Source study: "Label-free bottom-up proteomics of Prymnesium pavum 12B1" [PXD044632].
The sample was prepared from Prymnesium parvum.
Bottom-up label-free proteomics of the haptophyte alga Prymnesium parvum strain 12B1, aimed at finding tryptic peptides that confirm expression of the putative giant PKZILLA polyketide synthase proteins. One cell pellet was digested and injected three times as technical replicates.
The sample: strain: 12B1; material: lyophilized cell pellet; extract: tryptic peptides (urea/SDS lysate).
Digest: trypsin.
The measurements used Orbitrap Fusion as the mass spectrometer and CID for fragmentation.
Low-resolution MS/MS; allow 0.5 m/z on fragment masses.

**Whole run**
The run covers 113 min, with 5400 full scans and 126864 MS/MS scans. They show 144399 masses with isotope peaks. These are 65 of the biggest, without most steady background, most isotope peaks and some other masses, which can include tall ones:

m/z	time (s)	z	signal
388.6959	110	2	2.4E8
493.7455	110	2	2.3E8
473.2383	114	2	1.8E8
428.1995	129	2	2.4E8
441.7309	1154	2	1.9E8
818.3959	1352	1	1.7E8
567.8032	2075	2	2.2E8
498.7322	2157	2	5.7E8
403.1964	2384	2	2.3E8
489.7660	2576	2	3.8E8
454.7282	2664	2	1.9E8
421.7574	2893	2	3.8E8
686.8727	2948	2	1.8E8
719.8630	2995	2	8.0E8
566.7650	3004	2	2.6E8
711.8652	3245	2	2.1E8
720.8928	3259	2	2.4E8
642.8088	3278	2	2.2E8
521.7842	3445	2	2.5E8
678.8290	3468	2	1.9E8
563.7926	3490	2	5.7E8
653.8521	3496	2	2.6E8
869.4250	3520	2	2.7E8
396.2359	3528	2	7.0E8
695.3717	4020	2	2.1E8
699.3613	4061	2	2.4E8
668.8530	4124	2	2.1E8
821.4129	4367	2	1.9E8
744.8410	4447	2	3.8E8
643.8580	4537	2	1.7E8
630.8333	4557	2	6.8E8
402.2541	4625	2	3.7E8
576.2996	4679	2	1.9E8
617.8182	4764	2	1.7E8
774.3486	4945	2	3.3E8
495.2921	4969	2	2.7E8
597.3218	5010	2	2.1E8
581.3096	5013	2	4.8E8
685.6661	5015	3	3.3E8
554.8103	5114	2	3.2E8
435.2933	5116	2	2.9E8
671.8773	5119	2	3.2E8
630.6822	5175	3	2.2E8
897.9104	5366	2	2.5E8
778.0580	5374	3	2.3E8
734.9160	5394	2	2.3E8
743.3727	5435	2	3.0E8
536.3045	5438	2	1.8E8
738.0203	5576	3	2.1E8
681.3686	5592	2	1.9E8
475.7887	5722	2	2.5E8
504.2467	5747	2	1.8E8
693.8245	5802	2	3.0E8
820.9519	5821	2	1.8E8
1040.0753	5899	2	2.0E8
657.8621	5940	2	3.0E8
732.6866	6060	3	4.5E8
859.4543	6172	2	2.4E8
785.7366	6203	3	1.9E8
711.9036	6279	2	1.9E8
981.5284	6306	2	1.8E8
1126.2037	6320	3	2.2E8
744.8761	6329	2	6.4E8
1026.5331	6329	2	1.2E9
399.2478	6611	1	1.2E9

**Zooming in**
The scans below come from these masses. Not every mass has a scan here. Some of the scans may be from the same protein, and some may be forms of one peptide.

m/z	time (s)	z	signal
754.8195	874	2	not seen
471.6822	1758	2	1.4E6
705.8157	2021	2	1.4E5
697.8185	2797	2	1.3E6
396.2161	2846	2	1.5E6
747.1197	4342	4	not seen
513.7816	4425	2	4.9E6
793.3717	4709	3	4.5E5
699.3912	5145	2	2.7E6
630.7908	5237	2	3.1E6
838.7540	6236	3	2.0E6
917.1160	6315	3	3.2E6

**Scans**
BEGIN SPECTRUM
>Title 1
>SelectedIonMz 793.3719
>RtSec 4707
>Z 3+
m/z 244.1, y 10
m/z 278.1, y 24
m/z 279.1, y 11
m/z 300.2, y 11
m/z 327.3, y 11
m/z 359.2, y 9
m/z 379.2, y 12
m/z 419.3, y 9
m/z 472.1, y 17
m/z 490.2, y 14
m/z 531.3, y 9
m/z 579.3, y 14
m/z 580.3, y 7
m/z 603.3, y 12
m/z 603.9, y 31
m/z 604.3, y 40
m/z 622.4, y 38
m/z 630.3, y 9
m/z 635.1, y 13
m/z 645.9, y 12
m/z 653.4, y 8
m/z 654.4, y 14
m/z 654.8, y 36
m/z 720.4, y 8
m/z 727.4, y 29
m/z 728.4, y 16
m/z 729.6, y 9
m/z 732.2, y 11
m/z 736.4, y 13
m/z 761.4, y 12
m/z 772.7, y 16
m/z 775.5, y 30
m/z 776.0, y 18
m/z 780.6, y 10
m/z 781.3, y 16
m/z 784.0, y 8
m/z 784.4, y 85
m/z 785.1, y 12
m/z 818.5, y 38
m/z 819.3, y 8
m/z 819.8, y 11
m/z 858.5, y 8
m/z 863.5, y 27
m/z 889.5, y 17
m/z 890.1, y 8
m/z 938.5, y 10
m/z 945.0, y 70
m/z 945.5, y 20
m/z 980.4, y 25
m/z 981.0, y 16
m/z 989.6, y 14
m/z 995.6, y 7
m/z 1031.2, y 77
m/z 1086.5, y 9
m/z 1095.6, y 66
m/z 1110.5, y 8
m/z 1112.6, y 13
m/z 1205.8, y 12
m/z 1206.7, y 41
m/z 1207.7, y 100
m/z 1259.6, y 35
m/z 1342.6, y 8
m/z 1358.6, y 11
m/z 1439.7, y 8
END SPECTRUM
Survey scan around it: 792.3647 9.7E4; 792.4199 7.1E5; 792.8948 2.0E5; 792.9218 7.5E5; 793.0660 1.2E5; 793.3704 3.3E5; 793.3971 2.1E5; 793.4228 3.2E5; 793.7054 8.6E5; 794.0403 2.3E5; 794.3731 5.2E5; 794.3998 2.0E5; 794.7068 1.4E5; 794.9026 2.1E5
What each peak is: 300.2 = b3-H2O | 419.3 = b4 | 490.2 = b5 | 604.3 = y6-H2O | 622.4 = y6 | 635.1 = y12^2 | 653.4 = b6 | 654.4 = y19^3 | 654.8 = b13-H2O^2 | 727.4 = y14^2 | 736.4 = b14-H2O^2 | 818.5 = y8 | 819.8 = y16^2 | 863.5 = y17^2 | 889.5 = y9 | 945.0 = y18^2 | 981.0 = y19^2 | 1031.2 = y20^2 | 1095.6 = y21^2 | 1110.5 = b11
Interpretation: TSETAYSDAAIESYAPVPGSPHK
Probability: 99%
Other possibilities: n/a
From: Uncharacterized protein (AB1Y20_019387, A0AB34JR28)

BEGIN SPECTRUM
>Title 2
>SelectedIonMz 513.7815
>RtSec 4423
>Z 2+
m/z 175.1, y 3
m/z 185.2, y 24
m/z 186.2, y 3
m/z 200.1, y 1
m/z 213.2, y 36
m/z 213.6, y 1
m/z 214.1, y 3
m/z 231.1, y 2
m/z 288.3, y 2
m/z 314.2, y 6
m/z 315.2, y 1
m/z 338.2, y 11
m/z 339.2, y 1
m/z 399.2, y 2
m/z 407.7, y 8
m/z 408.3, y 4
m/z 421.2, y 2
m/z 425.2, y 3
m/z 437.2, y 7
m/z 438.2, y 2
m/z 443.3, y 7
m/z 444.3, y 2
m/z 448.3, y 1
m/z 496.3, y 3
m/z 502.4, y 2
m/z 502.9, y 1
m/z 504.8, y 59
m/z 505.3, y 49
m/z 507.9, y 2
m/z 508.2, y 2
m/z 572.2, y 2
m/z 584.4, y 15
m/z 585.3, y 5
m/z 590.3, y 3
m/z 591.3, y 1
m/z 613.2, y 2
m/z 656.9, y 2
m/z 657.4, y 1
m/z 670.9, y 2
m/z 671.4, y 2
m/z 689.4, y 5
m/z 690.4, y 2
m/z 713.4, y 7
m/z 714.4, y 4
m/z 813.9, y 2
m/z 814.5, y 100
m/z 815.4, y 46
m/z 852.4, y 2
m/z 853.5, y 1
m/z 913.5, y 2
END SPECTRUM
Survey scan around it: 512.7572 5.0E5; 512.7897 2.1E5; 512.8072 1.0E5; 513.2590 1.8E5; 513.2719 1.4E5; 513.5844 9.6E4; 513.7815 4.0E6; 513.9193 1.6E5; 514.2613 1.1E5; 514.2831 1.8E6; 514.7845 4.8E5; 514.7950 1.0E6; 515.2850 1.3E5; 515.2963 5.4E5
What each peak is: 175.1 = y1 | 185.2 = a2 | 213.2 = b2 | 314.2 = b3 | 338.2 = y2 | 407.7 = y6^2 | 425.2 = b4-H2O | 437.2 = y3 | 438.2 = y3 isotope | 443.3 = b4 | 444.3 = b4 isotope | 504.8 = prec-H2O^2 | 584.4 = y4 | 585.3 = y4 isotope | 590.3 = b5 | 591.3 = b5 isotope | 671.4 = b6-H2O | 689.4 = b6 | 690.4 = b6 isotope | 713.4 = y5 | 714.4 = y5 isotope | 814.5 = y6 | 815.4 = y6 isotope | 852.4 = b7 | 853.5 = b7 isotope
Interpretation: LVTEFVYR
Probability: 99%
Other possibilities: n/a
From: Threonine dehydratase (AB1Y20_008456, A0AB34IQD1)

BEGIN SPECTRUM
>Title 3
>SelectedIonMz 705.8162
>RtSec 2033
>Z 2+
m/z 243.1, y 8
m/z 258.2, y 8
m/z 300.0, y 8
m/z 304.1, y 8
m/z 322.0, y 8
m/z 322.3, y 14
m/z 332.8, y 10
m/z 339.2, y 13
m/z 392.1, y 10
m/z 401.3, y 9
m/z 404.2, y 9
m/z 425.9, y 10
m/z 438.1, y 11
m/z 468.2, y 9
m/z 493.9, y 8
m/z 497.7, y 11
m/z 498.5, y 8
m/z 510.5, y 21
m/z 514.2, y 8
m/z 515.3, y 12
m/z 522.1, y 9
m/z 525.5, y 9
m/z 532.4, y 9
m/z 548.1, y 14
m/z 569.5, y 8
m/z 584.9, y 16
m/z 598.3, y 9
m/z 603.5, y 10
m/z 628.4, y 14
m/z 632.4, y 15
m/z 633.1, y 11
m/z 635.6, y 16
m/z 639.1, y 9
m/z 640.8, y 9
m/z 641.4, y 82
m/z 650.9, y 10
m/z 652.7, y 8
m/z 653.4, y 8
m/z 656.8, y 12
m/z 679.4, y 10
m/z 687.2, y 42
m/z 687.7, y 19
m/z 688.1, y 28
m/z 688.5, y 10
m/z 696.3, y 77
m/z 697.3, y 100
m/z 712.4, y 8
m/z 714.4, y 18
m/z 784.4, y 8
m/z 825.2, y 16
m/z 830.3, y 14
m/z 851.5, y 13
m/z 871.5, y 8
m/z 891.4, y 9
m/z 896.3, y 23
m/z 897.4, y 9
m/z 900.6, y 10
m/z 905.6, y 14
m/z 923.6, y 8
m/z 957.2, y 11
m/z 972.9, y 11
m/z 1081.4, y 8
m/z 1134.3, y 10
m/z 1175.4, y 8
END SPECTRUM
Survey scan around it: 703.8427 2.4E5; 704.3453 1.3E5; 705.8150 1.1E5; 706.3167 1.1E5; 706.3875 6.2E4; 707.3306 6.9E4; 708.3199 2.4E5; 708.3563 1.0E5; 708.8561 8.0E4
What each peak is: 243.1 = b2 | 304.1 = y2-H2O | 322.3 = y2 | 468.2 = y3-NH3 | 515.3 = b5 | 584.9 = y10^2 | 679.4 = y5-H2O | 714.4 = b7 | 896.3 = y7 | 897.4 = y7 isotope | 1081.4 = y9
Interpretation: LESNAAQPDYM(+15.99)R
Probability: 99%
Other possibilities: n/a
From: Threonine dehydratase (AB1Y20_008456, A0AB34IQD1)

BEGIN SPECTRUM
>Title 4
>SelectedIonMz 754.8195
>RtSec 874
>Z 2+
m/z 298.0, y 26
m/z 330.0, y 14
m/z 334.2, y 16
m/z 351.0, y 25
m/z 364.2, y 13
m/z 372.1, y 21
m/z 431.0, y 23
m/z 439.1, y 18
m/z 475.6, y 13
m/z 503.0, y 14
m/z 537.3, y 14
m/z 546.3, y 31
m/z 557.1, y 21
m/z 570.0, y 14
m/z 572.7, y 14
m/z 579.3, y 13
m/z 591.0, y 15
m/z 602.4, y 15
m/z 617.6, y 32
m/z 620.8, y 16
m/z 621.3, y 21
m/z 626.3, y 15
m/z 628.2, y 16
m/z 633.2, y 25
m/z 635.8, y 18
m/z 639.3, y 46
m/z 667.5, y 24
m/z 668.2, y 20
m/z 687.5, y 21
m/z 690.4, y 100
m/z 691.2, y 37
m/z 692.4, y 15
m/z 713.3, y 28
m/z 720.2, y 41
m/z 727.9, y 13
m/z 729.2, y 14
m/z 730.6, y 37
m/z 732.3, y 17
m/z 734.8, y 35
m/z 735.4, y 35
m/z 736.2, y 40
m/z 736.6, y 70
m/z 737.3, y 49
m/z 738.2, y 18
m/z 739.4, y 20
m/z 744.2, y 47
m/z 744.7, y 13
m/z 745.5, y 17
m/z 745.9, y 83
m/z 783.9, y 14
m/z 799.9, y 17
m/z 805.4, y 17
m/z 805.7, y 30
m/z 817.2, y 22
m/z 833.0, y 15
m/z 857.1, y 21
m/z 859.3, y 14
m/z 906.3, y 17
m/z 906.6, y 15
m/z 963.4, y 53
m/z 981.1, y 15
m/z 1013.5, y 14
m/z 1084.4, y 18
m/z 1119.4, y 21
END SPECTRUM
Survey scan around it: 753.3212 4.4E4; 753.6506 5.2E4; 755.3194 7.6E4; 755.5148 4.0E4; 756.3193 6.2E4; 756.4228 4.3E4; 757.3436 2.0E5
What each peak is: 431.0 = b4 | 546.3 = b5 | 633.2 = y6 | 745.9 = prec-H2O^2 | 805.4 = y8 | 859.3 = b9-NH3 | 906.3 = y9 | 963.4 = y10 | 1119.4 = b11
Interpretation: MANNDGTATNEGASR
Probability: 99%
Other possibilities: n/a
From: Homeobox domain-containing protein (AB1Y20_014659, A0AB34IDY7)

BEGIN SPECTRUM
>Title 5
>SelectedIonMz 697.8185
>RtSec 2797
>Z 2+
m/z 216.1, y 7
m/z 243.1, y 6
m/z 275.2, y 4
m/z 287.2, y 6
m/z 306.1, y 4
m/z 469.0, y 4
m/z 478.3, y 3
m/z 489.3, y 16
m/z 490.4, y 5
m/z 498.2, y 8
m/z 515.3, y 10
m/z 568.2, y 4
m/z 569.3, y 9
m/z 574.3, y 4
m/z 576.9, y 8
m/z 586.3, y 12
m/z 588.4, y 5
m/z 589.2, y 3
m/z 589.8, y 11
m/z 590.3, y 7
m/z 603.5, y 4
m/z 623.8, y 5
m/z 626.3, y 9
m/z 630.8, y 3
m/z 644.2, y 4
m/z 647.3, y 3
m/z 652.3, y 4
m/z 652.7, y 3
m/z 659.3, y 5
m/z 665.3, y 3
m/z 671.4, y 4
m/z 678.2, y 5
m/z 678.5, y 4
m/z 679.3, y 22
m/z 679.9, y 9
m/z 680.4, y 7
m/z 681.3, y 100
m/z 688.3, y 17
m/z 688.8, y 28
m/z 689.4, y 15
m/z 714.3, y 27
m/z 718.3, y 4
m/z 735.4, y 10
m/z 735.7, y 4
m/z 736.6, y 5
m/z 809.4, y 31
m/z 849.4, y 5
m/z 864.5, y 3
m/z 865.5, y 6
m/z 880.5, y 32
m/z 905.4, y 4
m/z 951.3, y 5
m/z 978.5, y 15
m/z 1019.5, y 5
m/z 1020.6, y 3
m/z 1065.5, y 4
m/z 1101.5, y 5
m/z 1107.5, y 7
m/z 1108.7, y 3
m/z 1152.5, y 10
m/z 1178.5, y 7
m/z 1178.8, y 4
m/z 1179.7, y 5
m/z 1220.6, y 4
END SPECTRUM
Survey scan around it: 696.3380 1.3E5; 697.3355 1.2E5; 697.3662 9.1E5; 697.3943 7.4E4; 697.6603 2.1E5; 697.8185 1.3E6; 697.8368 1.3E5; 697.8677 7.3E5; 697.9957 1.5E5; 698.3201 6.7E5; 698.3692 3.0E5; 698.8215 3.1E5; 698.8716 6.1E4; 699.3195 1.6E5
Relative to scan 3, the neutral mass is about 16.00 Da lighter. Recurring here: that scan's b2, b5 and b7. Moved by the same mass, divided by the ion's charge: that scan's y2 to 306.1, y7 to 880.5, y9 to 1065.5, y10^2 to 576.9.
What each peak is: 243.1 = b2 | 306.1 = y2 | 498.2 = b5-NH3 | 515.3 = b5 | 568.2 = b6-H2O | 569.3 = b6-NH3 | 576.9 = y10^2 | 586.3 = b6 | 681.3 = y5 | 688.8 = prec-H2O^2 | 714.3 = b7 | 809.4 = y6 | 880.5 = y7 | 1065.5 = y9 | 1152.5 = y10 | 1220.6 = b11
Interpretation: LESNAAQPDYMR
Probability: 99%
Other possibilities: n/a
From: Threonine dehydratase (AB1Y20_008456, A0AB34IQD1)

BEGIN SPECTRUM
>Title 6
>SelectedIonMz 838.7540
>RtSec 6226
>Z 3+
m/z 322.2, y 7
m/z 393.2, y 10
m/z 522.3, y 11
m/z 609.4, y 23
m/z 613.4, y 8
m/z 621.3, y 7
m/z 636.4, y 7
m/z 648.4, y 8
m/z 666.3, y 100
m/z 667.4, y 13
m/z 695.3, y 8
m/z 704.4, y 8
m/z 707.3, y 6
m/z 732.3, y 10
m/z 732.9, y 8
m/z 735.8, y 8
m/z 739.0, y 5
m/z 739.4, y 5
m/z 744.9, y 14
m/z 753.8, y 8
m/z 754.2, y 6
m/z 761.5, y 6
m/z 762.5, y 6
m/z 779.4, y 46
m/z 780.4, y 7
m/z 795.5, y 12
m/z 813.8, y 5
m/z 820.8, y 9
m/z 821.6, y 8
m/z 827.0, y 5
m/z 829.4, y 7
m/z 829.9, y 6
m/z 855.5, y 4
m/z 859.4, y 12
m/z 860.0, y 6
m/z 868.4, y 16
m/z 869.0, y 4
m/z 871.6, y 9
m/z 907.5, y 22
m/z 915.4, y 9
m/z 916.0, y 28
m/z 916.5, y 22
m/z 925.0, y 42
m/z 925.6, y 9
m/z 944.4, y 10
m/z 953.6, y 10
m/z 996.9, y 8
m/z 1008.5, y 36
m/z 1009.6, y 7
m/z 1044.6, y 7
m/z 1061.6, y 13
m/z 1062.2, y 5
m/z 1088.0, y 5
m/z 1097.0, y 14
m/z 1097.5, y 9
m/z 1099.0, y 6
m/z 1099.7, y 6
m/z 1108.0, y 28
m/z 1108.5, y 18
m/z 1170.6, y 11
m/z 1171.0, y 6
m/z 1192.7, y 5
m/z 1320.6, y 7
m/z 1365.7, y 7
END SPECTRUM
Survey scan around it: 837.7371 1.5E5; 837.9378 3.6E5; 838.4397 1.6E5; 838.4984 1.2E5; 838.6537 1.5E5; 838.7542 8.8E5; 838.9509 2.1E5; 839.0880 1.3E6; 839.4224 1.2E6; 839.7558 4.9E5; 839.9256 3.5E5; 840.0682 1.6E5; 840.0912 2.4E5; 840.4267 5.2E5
What each peak is: 322.2 = y2 | 393.2 = y3 | 522.3 = y4 | 609.4 = y5 | 648.4 = y6-H2O | 666.3 = y6 | 667.4 = y6 isotope | 695.3 = b14-H2O^2 | 704.4 = b14^2 | 744.9 = b15-H2O^2 | 754.2 = b15^2 | 779.4 = y7 | 780.4 = y7 isotope | 859.4 = b17-H2O^2 | 868.4 = b17^2 | 907.5 = y8 | 916.0 = b18-H2O^2 | 925.0 = b18^2 | 944.4 = b19-H2O^2 | 953.6 = b19^2 | 1008.5 = y9 | 1009.6 = y9 isotope | 1061.6 = b21^2 | 1088.0 = b22-H2O^2 | 1097.0 = b22^2 | 1108.0 = y21^2 | 1170.6 = b23^2 | 1192.7 = b11 | 1320.6 = b13
Interpretation: LSVPEPAHFVDGASVTQLGSEAFR
Probability: 99%
Other possibilities: n/a
From: Threonine dehydratase (AB1Y20_008456, A0AB34IQD1)

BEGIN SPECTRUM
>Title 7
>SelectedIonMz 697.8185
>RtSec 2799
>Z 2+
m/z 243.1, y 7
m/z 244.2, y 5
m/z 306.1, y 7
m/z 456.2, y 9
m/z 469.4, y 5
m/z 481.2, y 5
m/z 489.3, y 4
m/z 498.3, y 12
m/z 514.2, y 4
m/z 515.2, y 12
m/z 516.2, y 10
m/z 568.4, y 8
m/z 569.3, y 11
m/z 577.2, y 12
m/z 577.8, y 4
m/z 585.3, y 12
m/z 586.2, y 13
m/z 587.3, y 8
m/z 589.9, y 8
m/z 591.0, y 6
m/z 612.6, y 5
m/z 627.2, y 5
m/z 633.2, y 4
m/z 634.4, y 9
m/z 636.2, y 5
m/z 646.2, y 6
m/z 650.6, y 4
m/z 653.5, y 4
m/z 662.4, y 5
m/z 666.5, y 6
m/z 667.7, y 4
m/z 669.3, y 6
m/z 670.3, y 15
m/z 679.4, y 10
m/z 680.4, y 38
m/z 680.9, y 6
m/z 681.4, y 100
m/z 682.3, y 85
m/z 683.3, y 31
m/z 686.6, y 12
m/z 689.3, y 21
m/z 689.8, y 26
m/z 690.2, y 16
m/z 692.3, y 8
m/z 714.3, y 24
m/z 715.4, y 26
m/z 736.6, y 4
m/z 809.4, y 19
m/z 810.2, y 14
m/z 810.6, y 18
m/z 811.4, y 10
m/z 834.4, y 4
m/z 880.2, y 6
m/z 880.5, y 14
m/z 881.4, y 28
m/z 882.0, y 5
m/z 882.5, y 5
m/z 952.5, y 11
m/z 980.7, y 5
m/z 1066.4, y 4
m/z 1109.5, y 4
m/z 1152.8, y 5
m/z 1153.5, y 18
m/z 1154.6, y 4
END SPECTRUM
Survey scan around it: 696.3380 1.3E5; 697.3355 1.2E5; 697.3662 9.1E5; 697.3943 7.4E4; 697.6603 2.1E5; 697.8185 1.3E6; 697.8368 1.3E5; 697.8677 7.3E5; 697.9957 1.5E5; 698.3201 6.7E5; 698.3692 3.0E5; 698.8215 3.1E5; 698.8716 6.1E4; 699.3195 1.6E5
Same precursor as scan 5 and at about the same time. The peaks in common include that scan's b2, b5, b6, b7, y2, y5, y6 and y7.
What each peak is: 243.1 = b2 | 306.1 = y2 | 469.4 = y3 | 498.3 = b5-NH3 | 515.2 = b5 | 569.3 = b6-NH3 | 586.2 = b6 | 681.4 = y5 | 689.8 = prec-NH3^2 | 714.3 = b7 | 809.4 = y6 | 880.5 = y7
Interpretation: LESNAAQPDYMR
Probability: 99%
Other possibilities: n/a
From: Threonine dehydratase (AB1Y20_008456, A0AB34IQD1)

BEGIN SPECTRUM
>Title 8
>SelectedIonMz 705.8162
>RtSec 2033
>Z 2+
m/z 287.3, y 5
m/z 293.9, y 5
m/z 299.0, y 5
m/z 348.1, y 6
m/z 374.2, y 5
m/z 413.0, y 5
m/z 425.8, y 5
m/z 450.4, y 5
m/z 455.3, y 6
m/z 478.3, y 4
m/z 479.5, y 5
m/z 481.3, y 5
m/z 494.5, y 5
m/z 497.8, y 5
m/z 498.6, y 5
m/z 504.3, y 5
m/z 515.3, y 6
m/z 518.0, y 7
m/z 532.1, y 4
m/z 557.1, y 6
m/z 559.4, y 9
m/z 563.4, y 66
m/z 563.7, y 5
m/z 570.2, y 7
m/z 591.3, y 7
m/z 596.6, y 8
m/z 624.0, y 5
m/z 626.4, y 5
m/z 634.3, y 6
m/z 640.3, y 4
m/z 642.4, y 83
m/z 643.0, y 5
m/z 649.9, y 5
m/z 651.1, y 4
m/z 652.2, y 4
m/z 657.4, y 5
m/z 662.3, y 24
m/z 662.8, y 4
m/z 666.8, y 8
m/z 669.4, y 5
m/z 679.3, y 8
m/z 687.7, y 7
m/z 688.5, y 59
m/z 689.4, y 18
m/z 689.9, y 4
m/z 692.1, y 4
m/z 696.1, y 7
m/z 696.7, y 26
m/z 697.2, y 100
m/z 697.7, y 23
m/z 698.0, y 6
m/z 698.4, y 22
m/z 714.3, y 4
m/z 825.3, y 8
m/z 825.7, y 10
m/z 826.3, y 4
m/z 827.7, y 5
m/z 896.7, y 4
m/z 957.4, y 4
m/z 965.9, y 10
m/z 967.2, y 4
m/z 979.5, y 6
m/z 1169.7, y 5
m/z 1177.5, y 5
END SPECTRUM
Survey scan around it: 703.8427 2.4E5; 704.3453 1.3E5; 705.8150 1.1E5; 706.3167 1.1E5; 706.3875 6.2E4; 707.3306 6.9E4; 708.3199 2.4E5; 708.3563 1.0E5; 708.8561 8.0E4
What each peak is: 515.3 = b5 | 679.3 = y5-H2O | 697.2 = prec-H2O^2 | 825.7 = y6
Interpretation: LESNAAQPDYM(+15.99)R
Probability: 90%
Other possibilities: n/a
From: Threonine dehydratase (AB1Y20_008456, A0AB34IQD1)

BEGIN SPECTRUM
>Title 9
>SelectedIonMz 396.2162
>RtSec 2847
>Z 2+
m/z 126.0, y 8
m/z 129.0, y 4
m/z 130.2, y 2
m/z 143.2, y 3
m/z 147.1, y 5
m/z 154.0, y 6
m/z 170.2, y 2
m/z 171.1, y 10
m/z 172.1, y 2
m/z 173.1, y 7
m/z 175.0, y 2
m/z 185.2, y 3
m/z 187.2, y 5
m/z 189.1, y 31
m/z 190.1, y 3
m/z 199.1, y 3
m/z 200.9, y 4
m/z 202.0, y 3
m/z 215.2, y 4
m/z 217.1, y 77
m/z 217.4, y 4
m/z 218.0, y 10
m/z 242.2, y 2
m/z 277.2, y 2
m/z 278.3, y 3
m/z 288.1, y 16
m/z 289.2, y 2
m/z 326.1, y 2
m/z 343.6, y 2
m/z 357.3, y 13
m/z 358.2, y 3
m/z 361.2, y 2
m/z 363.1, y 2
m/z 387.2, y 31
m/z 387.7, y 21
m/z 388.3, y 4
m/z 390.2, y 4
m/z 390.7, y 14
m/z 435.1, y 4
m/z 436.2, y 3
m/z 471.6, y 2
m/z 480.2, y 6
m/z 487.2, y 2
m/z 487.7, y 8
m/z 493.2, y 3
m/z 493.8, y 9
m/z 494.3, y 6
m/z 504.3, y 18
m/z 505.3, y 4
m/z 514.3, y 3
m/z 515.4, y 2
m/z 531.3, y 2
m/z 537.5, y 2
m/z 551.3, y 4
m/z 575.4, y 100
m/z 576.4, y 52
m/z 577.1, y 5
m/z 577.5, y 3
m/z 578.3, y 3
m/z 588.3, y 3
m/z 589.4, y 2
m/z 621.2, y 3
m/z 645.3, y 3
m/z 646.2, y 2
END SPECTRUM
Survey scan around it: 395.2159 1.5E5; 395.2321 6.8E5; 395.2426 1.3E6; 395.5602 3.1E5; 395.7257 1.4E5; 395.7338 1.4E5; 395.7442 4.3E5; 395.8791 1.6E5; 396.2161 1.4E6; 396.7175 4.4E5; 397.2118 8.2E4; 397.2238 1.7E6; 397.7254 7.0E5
What each peak is: 147.1 = y1 | 189.1 = a2 | 199.1 = b2-H2O | 217.1 = b2 | 242.2 = y2-H2O | 288.1 = b3 | 357.3 = y3 | 358.2 = y3 isotope | 387.2 = prec-H2O^2 | 435.1 = b4 | 504.3 = y4 | 505.3 = y4 isotope | 514.3 = b5-H2O | 575.4 = y5 | 645.3 = b6
Interpretation: SEAFPLK
Probability: 90%
Other possibilities: n/a
From: Transmembrane protein 242 (AB1Y20_000920, A0AB34K6A3)

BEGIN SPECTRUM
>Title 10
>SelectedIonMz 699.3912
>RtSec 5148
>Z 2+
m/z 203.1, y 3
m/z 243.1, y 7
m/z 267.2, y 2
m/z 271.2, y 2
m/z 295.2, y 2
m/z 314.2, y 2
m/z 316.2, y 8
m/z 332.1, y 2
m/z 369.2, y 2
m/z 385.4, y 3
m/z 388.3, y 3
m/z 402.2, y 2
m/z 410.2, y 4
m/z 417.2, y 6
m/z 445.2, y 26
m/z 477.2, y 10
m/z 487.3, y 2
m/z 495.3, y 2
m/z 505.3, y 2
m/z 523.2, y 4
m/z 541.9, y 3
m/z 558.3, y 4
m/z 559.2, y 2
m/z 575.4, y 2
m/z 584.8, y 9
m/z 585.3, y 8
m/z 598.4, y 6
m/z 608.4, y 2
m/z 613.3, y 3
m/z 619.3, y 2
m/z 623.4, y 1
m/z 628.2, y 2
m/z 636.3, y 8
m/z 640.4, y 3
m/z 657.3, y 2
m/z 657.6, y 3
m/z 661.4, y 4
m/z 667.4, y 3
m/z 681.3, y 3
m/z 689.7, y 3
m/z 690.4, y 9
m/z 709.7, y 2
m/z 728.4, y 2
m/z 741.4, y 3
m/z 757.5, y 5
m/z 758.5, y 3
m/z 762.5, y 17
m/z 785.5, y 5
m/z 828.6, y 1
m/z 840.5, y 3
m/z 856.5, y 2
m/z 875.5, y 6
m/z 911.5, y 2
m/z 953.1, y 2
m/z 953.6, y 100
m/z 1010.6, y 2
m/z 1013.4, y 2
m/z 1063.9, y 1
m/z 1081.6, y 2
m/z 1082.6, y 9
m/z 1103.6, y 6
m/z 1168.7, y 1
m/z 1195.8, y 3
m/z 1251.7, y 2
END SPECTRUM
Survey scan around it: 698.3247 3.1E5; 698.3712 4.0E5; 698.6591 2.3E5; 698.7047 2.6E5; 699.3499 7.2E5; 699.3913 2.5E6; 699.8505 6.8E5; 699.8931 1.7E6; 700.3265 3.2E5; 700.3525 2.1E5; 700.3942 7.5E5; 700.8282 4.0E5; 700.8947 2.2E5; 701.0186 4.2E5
What each peak is: 203.1 = b2 | 243.1 = y2-NH3 | 316.2 = b3 | 388.3 = y4 | 417.2 = a4 | 445.2 = b4 | 477.2 = y11^2 | 487.3 = y5 | 541.9 = y12^2 | 558.3 = y6 | 585.3 = a6 | 598.4 = y13^2 | 613.3 = b6 | 640.4 = y7-NH3 | 690.4 = prec-H2O^2 | 728.4 = y8 | 741.4 = b8 | 785.5 = y9 | 840.5 = b9 | 856.5 = y10 | 953.6 = y11 | 1081.6 = b12 | 1082.6 = y12 | 1195.8 = y13 | 1251.7 = b14
Interpretation: AMLEPAGAVAVAGLK
Probability: 99%
Other possibilities: n/a
From: Threonine dehydratase (AB1Y20_008456, A0AB34IQD1)

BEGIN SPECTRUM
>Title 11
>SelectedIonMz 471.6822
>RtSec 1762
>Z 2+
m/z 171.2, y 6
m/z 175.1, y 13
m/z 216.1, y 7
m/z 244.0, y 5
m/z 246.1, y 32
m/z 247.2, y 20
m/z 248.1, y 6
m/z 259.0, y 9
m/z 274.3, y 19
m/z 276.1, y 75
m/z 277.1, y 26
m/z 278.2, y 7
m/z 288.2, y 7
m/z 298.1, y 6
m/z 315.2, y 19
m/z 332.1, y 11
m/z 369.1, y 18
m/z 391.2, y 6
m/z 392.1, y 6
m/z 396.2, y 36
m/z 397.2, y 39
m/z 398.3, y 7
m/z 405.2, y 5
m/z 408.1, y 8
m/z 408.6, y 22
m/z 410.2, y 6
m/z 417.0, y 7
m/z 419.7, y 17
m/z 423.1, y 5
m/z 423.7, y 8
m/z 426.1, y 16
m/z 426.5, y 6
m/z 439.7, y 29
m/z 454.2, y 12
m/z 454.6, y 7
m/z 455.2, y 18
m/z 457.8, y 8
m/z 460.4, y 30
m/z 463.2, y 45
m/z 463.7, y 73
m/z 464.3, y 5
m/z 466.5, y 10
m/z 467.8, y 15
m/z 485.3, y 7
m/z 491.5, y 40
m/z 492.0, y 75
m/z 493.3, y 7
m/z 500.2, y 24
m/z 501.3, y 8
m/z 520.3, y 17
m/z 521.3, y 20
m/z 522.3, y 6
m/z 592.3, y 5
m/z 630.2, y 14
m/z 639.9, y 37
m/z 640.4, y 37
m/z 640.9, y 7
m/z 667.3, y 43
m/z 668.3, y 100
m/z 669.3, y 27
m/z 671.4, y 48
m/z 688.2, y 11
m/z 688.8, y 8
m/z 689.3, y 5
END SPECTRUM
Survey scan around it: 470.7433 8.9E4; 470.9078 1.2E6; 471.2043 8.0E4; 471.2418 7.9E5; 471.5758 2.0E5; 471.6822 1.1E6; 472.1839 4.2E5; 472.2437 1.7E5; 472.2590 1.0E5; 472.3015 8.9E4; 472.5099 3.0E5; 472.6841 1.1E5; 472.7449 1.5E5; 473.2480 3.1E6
What each peak is: 175.1 = y1 | 276.1 = b2 or y2 | 391.2 = y3 | 405.2 = b3-H2O | 423.1 = b3 | 520.3 = y4 | 667.3 = y5
Interpretation: DC(+57.02)FEDTR
Probability: 90%
Other possibilities: n/a
From: Threonine dehydratase (AB1Y20_008456, A0AB34IQD1)

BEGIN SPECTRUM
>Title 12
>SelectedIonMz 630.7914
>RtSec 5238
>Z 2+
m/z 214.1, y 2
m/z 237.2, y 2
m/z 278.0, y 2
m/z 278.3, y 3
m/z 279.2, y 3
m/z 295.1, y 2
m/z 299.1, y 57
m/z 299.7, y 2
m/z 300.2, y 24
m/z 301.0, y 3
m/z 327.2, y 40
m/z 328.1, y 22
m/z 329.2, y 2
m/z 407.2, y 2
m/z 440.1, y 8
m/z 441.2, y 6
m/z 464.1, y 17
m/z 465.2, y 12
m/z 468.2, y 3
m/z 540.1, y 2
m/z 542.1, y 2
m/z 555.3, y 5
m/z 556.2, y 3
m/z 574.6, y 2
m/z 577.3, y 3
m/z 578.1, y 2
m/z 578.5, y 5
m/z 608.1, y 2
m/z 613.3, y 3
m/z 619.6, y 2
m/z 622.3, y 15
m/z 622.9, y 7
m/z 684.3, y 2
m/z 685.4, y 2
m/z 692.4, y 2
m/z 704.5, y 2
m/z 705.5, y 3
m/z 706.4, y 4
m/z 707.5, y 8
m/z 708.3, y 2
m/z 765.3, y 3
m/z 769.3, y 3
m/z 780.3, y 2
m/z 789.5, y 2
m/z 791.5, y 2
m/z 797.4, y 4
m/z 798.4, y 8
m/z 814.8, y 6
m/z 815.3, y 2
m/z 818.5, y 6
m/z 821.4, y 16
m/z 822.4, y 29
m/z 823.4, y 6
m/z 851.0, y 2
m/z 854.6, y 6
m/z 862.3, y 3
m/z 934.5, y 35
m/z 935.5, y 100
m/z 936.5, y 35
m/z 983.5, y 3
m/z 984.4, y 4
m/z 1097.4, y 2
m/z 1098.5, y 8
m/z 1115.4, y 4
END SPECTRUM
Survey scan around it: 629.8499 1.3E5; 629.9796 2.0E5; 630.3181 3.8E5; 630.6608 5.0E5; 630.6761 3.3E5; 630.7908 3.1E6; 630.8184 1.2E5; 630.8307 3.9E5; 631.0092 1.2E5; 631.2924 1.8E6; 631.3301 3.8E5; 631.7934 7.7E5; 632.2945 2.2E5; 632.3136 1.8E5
What each peak is: 278.3 = y2 | 299.1 = a2 | 327.2 = b2 | 407.2 = y3 | 440.1 = b3 | 464.1 = y4 | 555.3 = b4 | 577.3 = y5 | 684.3 = b5 | 706.4 = y6 | 797.4 = b6 | 821.4 = y7 | 934.5 = y8 | 983.5 = b8
Interpretation: YYLDELGEMK
Probability: 99%
Other possibilities: n/a
From: Transmembrane protein 242 (AB1Y20_000920, A0AB34K6A3)

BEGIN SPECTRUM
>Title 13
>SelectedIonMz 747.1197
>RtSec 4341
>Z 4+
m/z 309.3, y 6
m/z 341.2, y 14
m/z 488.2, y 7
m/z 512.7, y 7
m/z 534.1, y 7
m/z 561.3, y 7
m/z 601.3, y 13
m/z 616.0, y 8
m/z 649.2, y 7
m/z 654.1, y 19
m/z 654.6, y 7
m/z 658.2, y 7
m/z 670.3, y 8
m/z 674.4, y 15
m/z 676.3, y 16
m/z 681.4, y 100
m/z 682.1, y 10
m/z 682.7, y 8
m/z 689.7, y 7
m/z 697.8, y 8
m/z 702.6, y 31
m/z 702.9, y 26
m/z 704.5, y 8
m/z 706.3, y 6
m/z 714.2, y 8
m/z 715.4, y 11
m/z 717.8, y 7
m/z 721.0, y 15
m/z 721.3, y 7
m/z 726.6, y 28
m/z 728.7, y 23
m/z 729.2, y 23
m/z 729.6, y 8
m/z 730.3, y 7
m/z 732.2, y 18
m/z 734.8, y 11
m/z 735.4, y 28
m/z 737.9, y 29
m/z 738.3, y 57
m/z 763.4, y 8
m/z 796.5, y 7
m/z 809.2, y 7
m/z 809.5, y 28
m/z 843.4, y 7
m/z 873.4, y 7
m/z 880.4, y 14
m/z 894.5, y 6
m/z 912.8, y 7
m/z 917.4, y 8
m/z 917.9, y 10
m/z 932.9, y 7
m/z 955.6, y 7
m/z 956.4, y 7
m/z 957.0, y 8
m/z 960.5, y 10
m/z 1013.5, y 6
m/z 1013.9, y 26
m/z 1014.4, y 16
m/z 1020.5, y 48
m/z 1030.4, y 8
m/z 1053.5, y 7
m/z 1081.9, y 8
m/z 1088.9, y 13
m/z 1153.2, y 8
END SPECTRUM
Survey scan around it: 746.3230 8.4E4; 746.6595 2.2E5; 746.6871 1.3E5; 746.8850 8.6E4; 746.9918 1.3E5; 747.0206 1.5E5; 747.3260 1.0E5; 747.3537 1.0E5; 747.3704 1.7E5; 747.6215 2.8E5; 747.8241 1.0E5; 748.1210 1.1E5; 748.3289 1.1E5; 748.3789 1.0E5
Relative to scan 5, this peptide measures about 1590.83 Da heavier. Recurring here: that scan's y5, y6 and y7.
What each peak is: 341.2 = y5^2 | 681.4 = y5 | 702.9 = b22^3 | 726.6 = b23^3 | 732.2 = b16^2 | 735.4 = b8-H2O | 809.5 = y6 | 880.4 = y7 | 917.9 = b19^2 | 1053.5 = b22^2 | 1153.2 = b24^2
Interpretation: KAPAVASQAPALGDGEKLESNAAQPDYMR
Probability: 90%
Other possibilities: n/a
From: Threonine dehydratase (AB1Y20_008456, A0AB34IQD1)

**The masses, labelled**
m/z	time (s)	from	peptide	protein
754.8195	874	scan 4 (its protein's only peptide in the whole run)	MANNDGTATNEGASR	Homeobox domain-containing protein (A0AB34IDY7) (rests on one peptide)
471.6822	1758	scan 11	DC(+57.02)FEDTR	Threonine dehydratase (A0AB34IQD1)
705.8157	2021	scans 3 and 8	LESNAAQPDYM(+15.99)R	Threonine dehydratase (A0AB34IQD1)
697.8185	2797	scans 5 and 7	LESNAAQPDYMR	Threonine dehydratase (A0AB34IQD1)
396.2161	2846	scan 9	SEAFPLK	Transmembrane protein 242 (A0AB34K6A3)
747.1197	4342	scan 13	KAPAVASQAPALGDGEKLESNAAQPDYMR	Threonine dehydratase (A0AB34IQD1)
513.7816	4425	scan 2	LVTEFVYR	Threonine dehydratase (A0AB34IQD1)
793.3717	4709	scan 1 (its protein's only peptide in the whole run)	TSETAYSDAAIESYAPVPGSPHK	Uncharacterized protein (A0AB34JR28) (rests on one peptide)
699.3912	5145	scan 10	AMLEPAGAVAVAGLK	Threonine dehydratase (A0AB34IQD1)
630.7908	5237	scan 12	YYLDELGEMK	Transmembrane protein 242 (A0AB34K6A3)
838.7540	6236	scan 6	LSVPEPAHFVDGASVTQLGSEAFR	Threonine dehydratase (A0AB34IQD1)
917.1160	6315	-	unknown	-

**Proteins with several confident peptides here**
- Scans 2, 3, 5, 6, 7, 8, 10, 11 and 13: 6 peptides of Threonine dehydratase (AB1Y20_008456, A0AB34IQD1). These scans cover residues 48-76, 296-319, 342-363 and 434-441 of its 589 residues.
- Scans 9 and 12: 2 peptides of Transmembrane protein 242 (AB1Y20_000920, A0AB34K6A3). These scans cover residues 181-197 of its 204 residues.